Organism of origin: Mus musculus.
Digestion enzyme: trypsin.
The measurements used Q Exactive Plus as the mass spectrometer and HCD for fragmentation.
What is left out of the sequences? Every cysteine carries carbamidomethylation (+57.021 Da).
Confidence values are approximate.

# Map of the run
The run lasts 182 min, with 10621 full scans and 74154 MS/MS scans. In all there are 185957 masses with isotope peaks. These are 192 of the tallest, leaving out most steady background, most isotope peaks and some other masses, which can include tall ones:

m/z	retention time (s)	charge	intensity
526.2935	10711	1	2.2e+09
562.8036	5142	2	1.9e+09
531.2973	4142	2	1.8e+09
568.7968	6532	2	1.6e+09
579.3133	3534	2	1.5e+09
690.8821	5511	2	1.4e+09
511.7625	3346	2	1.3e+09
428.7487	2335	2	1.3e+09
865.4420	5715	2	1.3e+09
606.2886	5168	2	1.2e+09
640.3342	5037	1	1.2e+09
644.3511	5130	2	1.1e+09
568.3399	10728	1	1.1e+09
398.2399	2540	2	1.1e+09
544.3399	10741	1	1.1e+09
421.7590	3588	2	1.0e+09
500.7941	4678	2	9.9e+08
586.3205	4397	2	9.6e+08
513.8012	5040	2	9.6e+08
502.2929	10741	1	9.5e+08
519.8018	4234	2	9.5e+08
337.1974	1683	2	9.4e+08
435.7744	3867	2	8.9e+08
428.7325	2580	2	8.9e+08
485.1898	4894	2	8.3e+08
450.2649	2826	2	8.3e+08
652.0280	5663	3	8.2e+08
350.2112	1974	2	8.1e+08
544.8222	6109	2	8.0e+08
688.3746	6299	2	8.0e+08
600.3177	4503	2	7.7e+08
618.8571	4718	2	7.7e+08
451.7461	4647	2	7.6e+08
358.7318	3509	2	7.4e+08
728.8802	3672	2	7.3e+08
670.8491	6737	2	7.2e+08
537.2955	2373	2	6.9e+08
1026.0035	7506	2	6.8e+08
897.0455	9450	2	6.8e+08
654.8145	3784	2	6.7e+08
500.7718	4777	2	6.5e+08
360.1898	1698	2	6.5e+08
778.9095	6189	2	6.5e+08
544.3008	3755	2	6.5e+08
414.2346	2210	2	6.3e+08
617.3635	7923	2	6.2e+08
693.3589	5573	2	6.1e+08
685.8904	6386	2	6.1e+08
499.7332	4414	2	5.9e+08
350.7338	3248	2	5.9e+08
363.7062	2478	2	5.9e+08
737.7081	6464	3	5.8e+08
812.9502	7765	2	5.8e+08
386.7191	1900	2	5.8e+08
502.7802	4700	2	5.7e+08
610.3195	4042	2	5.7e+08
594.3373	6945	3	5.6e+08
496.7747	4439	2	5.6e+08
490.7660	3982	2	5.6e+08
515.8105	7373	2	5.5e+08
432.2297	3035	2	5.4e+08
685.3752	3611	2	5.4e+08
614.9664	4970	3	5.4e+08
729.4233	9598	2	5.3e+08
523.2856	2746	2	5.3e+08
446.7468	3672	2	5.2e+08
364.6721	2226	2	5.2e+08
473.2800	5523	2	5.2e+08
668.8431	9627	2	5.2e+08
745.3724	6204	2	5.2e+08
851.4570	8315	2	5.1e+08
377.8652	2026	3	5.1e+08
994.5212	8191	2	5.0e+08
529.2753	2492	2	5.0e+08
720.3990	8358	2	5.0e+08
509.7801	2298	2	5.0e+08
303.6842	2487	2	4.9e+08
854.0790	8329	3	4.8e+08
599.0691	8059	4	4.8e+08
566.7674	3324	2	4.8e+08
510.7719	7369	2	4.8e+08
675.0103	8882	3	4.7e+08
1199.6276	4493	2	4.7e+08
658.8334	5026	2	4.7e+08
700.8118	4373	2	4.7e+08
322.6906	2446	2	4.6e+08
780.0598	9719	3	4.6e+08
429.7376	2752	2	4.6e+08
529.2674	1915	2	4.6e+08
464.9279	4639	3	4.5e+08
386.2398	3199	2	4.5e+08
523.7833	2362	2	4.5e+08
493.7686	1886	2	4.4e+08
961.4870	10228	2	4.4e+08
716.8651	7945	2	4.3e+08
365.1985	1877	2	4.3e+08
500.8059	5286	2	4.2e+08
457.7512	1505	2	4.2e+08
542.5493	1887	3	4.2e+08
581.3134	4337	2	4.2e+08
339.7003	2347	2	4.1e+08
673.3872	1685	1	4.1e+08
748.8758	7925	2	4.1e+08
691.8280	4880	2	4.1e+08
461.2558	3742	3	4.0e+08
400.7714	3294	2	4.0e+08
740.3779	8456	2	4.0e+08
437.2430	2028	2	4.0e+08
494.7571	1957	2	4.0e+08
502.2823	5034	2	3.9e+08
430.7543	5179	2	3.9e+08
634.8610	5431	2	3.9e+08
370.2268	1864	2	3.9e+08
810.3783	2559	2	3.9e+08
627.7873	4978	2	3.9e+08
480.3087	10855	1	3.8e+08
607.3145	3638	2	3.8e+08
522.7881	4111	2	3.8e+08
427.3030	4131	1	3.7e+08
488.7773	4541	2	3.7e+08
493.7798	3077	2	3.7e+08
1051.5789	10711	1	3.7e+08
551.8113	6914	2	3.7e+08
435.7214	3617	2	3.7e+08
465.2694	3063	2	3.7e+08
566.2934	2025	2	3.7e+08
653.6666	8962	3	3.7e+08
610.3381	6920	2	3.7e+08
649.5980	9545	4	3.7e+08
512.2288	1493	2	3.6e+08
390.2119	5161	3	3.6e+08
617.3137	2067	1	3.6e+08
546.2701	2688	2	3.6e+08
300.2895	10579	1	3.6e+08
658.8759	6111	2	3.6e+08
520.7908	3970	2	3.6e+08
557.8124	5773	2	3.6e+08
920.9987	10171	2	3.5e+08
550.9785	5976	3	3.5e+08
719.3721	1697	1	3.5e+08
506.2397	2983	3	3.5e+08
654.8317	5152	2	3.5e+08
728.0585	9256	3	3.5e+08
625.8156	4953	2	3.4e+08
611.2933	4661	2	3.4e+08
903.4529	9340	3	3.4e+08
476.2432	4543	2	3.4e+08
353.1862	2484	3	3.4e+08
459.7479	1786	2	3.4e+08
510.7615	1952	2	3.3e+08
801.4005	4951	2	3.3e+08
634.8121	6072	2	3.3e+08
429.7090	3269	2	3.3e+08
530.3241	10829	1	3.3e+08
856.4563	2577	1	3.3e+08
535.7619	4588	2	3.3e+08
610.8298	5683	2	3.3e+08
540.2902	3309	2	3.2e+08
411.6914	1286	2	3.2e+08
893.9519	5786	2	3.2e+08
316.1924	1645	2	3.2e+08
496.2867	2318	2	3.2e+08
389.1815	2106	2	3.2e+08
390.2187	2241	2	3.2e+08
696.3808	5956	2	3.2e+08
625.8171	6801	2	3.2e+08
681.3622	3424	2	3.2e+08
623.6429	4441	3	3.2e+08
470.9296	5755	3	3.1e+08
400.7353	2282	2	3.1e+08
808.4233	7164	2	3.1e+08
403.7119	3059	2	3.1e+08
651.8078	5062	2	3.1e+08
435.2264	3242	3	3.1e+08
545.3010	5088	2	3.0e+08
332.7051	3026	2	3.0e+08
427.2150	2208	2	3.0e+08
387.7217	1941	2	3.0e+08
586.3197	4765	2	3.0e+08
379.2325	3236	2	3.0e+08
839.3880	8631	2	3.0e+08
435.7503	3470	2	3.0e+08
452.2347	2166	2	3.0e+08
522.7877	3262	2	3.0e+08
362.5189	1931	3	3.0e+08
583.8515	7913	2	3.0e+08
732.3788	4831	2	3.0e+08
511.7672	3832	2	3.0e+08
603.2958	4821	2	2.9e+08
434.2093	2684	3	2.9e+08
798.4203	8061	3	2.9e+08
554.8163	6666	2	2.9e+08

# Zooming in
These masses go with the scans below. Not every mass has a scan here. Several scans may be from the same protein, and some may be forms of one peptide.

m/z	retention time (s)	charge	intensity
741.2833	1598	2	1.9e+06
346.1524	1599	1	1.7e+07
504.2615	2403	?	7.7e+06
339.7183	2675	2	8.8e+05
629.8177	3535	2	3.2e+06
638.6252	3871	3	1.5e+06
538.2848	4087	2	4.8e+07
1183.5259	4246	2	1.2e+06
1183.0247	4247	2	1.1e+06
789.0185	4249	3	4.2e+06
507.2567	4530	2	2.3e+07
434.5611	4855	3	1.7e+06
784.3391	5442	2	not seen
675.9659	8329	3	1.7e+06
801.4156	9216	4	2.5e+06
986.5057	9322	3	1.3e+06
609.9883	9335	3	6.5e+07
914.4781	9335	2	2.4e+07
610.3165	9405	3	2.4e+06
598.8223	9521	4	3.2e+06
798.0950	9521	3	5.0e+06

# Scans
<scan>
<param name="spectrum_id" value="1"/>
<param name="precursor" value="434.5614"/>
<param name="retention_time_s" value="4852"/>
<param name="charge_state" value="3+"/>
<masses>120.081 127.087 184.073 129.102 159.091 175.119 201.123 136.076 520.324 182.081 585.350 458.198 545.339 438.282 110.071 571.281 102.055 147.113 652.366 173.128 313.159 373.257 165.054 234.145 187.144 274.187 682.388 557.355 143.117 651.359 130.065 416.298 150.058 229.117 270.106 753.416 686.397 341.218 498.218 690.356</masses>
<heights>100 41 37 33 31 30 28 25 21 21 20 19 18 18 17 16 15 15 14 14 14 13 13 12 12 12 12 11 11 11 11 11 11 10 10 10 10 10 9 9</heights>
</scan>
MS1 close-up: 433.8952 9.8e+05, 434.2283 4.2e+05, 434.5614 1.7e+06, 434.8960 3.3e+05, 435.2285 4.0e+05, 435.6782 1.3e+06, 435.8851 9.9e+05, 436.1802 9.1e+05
Match: LEHCIEFVVR
Confidence: 90%
Other possibilities: none close
Peaks accounted for:
102.055	immonium E
110.071	immonium H
120.081	immonium F
175.119	y1
274.187	y2
373.257	y3
520.324	y4

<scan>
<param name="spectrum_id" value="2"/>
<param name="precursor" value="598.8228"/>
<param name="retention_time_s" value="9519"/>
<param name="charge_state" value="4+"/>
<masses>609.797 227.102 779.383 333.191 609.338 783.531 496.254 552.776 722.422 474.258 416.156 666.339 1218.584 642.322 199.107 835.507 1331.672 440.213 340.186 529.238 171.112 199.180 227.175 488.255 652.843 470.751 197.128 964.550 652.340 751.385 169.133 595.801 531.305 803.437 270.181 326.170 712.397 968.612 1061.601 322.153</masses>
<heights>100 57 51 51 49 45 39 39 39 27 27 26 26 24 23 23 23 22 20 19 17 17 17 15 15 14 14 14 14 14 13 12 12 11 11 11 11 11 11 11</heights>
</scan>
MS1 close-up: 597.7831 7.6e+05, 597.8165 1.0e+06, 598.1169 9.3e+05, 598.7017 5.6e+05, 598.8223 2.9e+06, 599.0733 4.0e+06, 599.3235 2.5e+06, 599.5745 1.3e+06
Match: DYHLLHPVENIPEIILYWK
Confidence: 99%
Other possibilities: none close
Peaks accounted for:
169.133	internal-PV-28
197.128	internal-PV
199.107	internal-PE-28
199.180	internal-LL-28
227.102	internal-PE
227.175	internal-LL
326.170	internal-PVE
333.191	y2
340.186	internal-IPE
416.156	b3
440.213	internal-PVEN
488.255	b8^2
496.254	y3
529.238	b4
531.305	y8^2
552.776	b9^2
609.338	y4
609.797	b10^2
642.322	b5
666.339	b11^2
722.422	y5
751.385	a6
779.383	b6
835.507	y6
964.550	y7
1061.601	y8
1218.584	b10
1331.672	b11

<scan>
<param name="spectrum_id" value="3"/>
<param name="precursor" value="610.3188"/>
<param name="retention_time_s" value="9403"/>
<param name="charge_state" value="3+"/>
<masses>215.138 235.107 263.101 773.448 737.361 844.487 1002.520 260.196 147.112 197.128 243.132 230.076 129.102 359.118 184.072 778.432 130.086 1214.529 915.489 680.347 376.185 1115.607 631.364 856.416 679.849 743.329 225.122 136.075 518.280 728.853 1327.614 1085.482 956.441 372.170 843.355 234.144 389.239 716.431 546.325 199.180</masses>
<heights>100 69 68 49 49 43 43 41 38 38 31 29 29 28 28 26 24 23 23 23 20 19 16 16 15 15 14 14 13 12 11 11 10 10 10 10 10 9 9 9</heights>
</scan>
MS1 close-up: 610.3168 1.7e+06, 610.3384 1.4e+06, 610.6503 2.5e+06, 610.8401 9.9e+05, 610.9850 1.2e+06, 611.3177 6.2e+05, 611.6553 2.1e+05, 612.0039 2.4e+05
Match: ELIN(deam)NELSHFLEEIK
Confidence: 75%
Other possibilities: ELINN(deam)ELSHFLEEIK, 20%
Positional isomers that this scan does not fully resolve.
Fragments explained for the first candidate:
129.102	y1-18
130.086	y1-17
147.112	y1
215.138	a2
225.122	b2-18
230.076	internal-N(deam)N
243.132	b2
260.196	y2
359.118	internal-N(deam)NE
389.239	y3
518.280	y4
631.364	y5
679.849	y11^2
680.347	y11^2 isotope
728.853	y12-17^2
737.361	y12^2
778.432	y6
915.489	y7
1002.520	y8
1115.607	y9

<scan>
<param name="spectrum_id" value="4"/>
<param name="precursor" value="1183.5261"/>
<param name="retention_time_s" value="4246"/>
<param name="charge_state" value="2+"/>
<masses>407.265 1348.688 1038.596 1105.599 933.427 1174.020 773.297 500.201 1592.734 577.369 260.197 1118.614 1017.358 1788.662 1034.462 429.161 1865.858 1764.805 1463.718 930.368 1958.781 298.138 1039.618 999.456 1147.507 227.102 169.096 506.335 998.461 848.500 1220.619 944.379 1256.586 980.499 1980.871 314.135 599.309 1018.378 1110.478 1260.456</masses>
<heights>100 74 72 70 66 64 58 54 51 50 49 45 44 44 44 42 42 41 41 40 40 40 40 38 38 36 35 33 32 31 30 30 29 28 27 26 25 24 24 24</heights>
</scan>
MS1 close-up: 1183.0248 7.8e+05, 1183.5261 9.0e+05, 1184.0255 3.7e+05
Match: APESDTGDEDQDQERDAVFLK as its M+1 isotope
Confidence: 99%
Other possibilities: none close
Peaks accounted for:
169.096	b2
227.102	internal-PE
260.197	y2
298.138	b3
314.135	internal-PES
407.265	y3
429.161	internal-PESD
500.201	b5
506.335	y4
577.369	y5
773.297	b8
848.500	y7
930.368	b17^2
933.427	y16^2
1017.358	b10
1034.462	y18^2
1105.599	y9
1147.507	y20^2
1174.020	p-18^2
1220.619	y10
1260.456	b12
1348.688	y11
1463.718	y12
1592.734	y13
1764.805	y15
1788.662	b16
1865.858	y16
1958.781	b18
1980.871	y17

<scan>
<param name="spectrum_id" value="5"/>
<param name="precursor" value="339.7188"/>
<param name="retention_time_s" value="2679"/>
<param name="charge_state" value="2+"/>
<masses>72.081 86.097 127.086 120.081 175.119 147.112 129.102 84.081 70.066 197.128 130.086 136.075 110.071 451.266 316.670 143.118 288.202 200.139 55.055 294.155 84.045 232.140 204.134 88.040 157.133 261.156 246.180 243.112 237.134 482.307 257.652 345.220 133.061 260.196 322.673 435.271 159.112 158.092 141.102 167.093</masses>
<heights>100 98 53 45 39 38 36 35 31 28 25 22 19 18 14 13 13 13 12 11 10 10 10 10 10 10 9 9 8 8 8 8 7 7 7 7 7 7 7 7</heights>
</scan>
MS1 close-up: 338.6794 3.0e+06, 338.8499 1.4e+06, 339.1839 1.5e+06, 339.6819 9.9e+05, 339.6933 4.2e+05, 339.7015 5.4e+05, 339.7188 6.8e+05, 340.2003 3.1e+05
Match: unassigned

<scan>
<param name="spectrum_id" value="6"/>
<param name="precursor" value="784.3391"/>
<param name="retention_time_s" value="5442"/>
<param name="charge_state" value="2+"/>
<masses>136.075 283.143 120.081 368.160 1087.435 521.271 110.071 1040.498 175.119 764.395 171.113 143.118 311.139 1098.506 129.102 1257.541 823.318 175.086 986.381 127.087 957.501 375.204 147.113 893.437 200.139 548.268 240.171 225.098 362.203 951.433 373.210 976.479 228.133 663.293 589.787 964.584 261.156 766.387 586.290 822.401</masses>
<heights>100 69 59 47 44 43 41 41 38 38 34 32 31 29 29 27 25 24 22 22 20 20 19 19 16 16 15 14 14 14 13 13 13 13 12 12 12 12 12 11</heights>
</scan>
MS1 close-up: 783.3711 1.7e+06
Match: YFGLTYCDADSQK
Confidence: 99%
Other possibilities: none close
Peaks accounted for:
120.081	immonium F
129.102	y1-18
136.075	immonium Y
143.118	internal-GL-28
147.113	y1
171.113	internal-GL
283.143	a2
311.139	b2
362.203	y3
368.160	b3
548.268	y5
663.293	y6
823.318	y7
986.381	y8
1087.435	y9
1257.541	y11

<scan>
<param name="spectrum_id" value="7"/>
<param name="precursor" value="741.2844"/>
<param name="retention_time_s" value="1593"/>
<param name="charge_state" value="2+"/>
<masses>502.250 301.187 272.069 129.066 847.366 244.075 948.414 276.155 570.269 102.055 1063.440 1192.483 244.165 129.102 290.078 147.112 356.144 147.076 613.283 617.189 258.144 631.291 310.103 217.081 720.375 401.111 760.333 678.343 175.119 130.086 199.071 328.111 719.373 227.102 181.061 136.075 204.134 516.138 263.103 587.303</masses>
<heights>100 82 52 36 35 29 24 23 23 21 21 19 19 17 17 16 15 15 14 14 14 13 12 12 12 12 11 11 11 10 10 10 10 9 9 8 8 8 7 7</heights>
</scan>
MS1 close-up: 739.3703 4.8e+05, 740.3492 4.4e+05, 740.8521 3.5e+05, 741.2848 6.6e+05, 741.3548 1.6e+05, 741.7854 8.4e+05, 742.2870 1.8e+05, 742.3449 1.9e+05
Match: ECEDTSEEPEEK
Confidence: 99%
Other possibilities: none close
Peaks accounted for:
102.055	a1
129.102	y1-18
130.086	y1-17
147.112	y1
199.071	internal-DT-18
217.081	internal-DT
227.102	internal-EP
258.144	y2-18
272.069	b2-18
276.155	y2
290.078	b2
356.144	internal-EEP
401.111	b3-18
502.250	y4
516.138	b4-18
613.283	y5-18
617.189	b5-18
631.291	y5
760.333	y6
847.366	y7
948.414	y8
1063.440	y9
1192.483	y10

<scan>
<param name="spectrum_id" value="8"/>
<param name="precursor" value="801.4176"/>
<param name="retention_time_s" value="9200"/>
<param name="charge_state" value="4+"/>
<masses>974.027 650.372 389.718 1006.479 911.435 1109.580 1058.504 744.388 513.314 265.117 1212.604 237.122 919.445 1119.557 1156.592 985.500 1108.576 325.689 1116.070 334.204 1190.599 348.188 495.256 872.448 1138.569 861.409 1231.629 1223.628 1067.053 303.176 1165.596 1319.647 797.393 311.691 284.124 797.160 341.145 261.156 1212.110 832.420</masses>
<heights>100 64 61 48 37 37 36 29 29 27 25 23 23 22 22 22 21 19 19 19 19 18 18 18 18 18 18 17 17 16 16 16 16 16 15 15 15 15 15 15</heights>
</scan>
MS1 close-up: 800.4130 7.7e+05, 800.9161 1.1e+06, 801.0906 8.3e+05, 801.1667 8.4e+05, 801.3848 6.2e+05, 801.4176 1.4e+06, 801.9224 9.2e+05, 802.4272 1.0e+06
Match: SRGVLHQFSGTETNRIWPYVYTLFSNK as its M+2 isotope
Confidence: 90%
Other possibilities: none close
Peaks accounted for:
261.156	y2
325.689	b6^2
348.188	y3
389.718	b7^2
495.256	y4
513.314	b5
650.372	b6
872.448	y7
985.500	b17^2
1138.569	y19^2
1156.592	b20-17^2
1212.110	y20^2
1212.604	y20^2 isotope
1231.629	y10

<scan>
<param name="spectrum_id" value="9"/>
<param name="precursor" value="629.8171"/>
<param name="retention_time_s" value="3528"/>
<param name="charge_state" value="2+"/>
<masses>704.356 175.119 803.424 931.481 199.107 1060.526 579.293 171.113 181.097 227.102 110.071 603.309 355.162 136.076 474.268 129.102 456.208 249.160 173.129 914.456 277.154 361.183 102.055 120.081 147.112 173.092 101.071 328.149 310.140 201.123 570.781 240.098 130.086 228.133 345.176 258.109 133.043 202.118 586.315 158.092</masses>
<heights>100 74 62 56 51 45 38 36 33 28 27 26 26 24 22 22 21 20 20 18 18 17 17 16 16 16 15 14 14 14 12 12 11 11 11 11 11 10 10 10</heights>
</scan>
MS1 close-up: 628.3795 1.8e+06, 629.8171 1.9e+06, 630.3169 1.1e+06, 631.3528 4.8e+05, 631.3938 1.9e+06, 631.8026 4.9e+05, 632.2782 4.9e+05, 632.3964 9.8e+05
Match: TPEQVTEIAN(deam)R
Confidence: 98%
Other possibilities: none close
Peaks accounted for:
101.071	immonium Q
102.055	immonium E
158.092	y1-17
171.113	a2
173.129	internal-VT-28
175.119	y1
181.097	b2-18
199.107	b2
201.123	internal-VT
227.102	internal-PE
228.133	internal-QV
240.098	internal-EQ-18
258.109	internal-EQ
310.140	b3-18
328.149	b3
355.162	internal-PEQ
361.183	y3
456.208	b4
474.268	y4
570.781	y10-17^2
579.293	y10^2
603.309	y5
704.356	y6
803.424	y7
914.456	y8-17
931.481	y8
1060.526	y9

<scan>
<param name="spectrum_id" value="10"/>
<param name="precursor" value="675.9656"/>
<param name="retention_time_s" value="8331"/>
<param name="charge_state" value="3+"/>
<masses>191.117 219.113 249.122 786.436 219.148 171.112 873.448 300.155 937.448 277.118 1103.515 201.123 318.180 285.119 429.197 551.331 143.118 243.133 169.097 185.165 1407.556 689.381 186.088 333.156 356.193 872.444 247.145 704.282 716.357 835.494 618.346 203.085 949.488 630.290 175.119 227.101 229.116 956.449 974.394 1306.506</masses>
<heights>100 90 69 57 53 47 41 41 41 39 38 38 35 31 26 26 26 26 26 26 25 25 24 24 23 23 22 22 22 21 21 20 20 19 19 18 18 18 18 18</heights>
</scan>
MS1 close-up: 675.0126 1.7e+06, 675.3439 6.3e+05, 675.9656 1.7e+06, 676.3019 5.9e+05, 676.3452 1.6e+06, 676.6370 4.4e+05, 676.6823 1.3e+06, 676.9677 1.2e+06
Match: AFVAMVTTACHEFFEHE
Confidence: 90%
Other possibilities: none close
Peaks accounted for:
191.117	a2
219.113	b2
285.119	y2
318.180	b3
704.282	y11^2
974.394	y7
1306.506	y10
1407.556	y11

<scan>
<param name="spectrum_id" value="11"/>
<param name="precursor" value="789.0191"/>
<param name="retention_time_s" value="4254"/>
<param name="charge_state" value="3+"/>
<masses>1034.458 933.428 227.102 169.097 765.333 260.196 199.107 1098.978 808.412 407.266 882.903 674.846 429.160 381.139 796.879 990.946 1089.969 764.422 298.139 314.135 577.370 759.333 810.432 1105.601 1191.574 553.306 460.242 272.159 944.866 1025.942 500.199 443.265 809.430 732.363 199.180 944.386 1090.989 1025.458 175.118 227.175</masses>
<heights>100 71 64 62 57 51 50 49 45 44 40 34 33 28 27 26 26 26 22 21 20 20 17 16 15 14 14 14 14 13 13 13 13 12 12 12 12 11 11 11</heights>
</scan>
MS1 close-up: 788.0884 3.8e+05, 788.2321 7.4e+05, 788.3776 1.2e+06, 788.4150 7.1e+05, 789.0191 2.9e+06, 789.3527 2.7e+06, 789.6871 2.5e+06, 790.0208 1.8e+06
Match: APESDTGDEDQDQERDAVFLK
Confidence: 99%
Other possibilities: none close
Peaks accounted for:
169.097	b2
199.107	internal-PE-28
227.102	internal-PE
260.196	y2
298.139	b3
314.135	internal-PES
407.266	y3
429.160	internal-PESD
500.199	b5
553.306	y9^2
577.370	y5
674.846	y11^2
732.363	y12^2
796.879	y13^2
882.903	y15^2
933.428	y16^2
990.946	y17^2
1025.458	y18-18^2
1025.942	y18-17^2
1034.458	y18^2
1089.969	y19-18^2
1098.978	y19^2
1105.601	y9

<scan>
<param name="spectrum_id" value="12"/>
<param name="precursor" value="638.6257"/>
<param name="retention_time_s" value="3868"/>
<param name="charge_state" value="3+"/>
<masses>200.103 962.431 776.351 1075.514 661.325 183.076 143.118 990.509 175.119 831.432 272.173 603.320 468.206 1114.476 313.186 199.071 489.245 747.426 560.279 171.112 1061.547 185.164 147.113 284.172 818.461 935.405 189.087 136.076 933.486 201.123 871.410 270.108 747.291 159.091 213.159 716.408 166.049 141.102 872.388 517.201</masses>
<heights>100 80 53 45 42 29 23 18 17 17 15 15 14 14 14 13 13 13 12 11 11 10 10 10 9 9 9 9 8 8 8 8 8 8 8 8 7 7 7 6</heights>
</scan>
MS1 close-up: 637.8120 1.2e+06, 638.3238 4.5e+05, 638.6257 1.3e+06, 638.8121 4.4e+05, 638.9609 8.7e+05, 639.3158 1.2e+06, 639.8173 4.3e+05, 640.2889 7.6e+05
Match: VATYDHIGPNVCMGDHK
Confidence: 80%
Other possibilities: none close
Peaks accounted for:
136.076	immonium Y
143.118	a2
147.113	y1
171.112	b2
200.103	y3^2
284.172	y2
517.201	internal-TYDH
747.291	y6
872.388	y15^2
1114.476	y10

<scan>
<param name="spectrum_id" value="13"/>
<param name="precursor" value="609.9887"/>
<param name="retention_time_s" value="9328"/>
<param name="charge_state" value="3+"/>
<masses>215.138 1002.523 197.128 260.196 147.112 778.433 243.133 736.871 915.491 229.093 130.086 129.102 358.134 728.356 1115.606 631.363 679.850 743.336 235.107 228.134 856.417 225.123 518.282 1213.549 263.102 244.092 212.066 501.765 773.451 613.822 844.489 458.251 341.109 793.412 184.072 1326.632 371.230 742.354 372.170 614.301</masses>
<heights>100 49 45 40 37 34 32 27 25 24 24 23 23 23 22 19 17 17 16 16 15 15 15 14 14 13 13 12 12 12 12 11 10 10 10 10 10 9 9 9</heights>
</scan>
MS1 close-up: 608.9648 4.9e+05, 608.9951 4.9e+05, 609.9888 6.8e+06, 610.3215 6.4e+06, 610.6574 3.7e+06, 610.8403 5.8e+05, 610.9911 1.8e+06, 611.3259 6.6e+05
Match: ELINNELSHFLEEIK
Confidence: 99%
Other possibilities: none close
Peaks accounted for:
129.102	y1-18
130.086	y1-17
147.112	y1
215.138	a2
225.123	b2-18
228.134	internal-IN
229.093	internal-NN
243.133	b2
244.092	internal-NE
260.196	y2
358.134	internal-NNE
371.230	y3-18
458.251	y7^2
501.765	y8^2
518.282	y4
613.822	y10-18^2
631.363	y5
679.850	y11^2
728.356	y12-17^2
736.871	y12^2
778.433	y6
793.412	y13^2
915.491	y7
1002.523	y8
1115.606	y9

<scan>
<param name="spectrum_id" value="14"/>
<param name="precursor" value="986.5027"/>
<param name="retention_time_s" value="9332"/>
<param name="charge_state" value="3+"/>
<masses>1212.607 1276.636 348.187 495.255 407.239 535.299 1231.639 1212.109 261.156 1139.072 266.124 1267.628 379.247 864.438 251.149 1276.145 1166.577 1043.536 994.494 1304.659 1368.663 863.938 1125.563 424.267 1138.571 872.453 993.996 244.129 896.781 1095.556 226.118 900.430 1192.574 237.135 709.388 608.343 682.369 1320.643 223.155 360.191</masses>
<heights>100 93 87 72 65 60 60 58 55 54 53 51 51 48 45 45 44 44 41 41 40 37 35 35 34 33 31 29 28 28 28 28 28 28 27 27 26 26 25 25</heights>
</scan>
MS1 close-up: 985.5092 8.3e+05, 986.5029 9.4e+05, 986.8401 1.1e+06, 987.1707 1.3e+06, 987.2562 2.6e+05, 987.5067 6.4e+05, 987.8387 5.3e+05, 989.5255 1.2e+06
Match: GVLHQFSGTETNRIWPYVYTLFSNK
Confidence: 90%
Other possibilities: none close
Peaks accounted for:
223.155	internal-LH-28
244.129	y2-17
251.149	internal-LH
261.156	y2
266.124	internal-HQ
348.187	y3
360.191	internal-PYV
379.247	a4
407.239	b4
495.255	y4
535.299	b5
608.343	y5
682.369	b6
709.388	y6
863.938	b15^2
864.438	b15^2 isotope
872.453	y7
896.781	y22^3
993.996	b17^2
994.494	b17^2 isotope
1043.536	b18^2
1138.571	y19^2
1139.072	y19^2 isotope
1166.577	b20-18^2
1212.109	y20^2
1212.607	y20^2 isotope
1231.639	y10
1267.628	y21-17^2
1276.145	y21^2
1276.636	y21^2 isotope

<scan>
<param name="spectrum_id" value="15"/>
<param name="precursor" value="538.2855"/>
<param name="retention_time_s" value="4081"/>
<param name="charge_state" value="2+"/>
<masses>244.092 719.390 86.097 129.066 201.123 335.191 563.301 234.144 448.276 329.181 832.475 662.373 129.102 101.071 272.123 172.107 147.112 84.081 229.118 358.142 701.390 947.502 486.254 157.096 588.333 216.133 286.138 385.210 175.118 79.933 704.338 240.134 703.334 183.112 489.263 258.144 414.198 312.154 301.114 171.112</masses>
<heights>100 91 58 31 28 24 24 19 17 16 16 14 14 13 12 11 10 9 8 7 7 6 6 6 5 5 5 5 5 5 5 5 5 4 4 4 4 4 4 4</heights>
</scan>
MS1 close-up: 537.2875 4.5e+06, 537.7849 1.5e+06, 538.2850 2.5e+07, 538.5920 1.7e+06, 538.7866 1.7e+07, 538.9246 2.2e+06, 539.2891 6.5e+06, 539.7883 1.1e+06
Match: AGDLGVDLTSK
Confidence: 99%
Other possibilities: none close
Peaks accounted for:
84.081	immonium K-17
86.097	immonium L/I
101.071	a2
129.066	b2
129.102	y1-18
147.112	y1
157.096	internal-GV
171.112	internal-LG
201.123	internal-DL-28
216.133	y2-18
229.118	internal-DL
234.144	y2
244.092	b3
272.123	internal-GVD
286.138	internal-GDL
335.191	y3
385.210	internal-DLGV
414.198	b5
448.276	y4
563.301	y5
662.373	y6
719.390	y7
832.475	y8
947.502	y9

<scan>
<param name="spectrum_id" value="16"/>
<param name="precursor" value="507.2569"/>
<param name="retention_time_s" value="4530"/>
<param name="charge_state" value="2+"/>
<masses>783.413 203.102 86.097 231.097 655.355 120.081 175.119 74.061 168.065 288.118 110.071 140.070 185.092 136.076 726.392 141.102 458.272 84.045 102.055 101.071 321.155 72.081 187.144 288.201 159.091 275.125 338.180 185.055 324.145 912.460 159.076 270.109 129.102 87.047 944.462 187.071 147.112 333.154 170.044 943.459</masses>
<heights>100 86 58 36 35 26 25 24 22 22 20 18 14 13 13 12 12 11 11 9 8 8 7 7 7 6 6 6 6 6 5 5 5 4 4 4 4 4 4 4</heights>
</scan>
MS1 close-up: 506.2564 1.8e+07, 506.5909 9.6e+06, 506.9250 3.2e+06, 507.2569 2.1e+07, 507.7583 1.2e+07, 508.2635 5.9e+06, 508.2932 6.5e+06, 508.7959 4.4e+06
Match: TEGAFGLYR
Confidence: 99%
Other possibilities: none close
Peaks accounted for:
74.061	a1
84.045	immonium E-18
86.097	immonium L/I
102.055	immonium E
120.081	immonium F
136.076	immonium Y
159.076	internal-EG-28
175.119	y1
187.071	internal-EG
203.102	a2
231.097	b2
270.109	b3-18
288.118	b3
321.155	y2-17
333.154	internal-GAFG
338.180	y2
655.355	y5
726.392	y6
783.413	y7
912.460	y8

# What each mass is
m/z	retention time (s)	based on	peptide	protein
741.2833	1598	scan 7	ECEDTSEEPEEK	Slc43a2
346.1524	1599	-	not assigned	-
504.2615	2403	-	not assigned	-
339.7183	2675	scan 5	not assigned	-
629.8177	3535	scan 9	TPEQVTEIAN(deam)R	Timm50
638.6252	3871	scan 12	VATYDHIGPNVCMGDHK (uncertain)	Inpp5a, if the peptide is right
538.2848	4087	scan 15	AGDLGVDLTSK	Etfb
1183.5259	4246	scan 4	APESDTGDEDQDQERDAVFLK as its M+1 isotope	a variant or close relative of Epb41l1
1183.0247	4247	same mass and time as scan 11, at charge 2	APESDTGDEDQDQERDAVFLK	a variant or close relative of Epb41l1
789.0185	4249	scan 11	APESDTGDEDQDQERDAVFLK	a variant or close relative of Epb41l1
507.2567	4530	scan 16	TEGAFGLYR	Slc25a25
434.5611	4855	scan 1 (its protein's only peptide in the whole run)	LEHCIEFVVR	Ntrk3 (rests on one peptide)
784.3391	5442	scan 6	YFGLTYCDADSQK	a variant or close relative of Epb41l1
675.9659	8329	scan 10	AFVAMVTTACHEFFEHE	S100b
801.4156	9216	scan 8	SRGVLHQFSGTETNRIWPYVYTLFSNK as its M+2 isotope	Ak4
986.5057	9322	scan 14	GVLHQFSGTETNRIWPYVYTLFSNK	Ak4
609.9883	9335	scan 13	ELINNELSHFLEEIK	S100b
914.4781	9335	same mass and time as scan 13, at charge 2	ELINNELSHFLEEIK	S100b
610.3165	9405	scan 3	ELIN(deam)NELSHFLEEIK (site uncertain)	S100b
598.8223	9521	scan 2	DYHLLHPVENIPEIILYWK	Slc25a25
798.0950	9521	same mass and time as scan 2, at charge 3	DYHLLHPVENIPEIILYWK	Slc25a25

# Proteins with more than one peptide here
- Scans 2 and 16: 2 peptides of Mitochondrial adenyl nucleotide antiporter SLC25A25 (Slc25a25, A2ASZ8). These scans cover residues 141-159 and 429-437 of its 469 residues.
- Scans 3, 10 and 13: 2 peptides of Protein S100-B (S100b, P50114). These scans cover residues 35-49 and 76-92 of its 92 residues.
- Scans 4, 6 and 11: 2 peptides of Band 4.1-like protein 1 (Epb41l1, Q9Z2H5) or of its close relatives.
- Scans 8 and 14: 2 peptides of Adenylate kinase 4, mitochondrial (Ak4, Q9WUR9). These scans cover residues 187-213 of its 223 residues.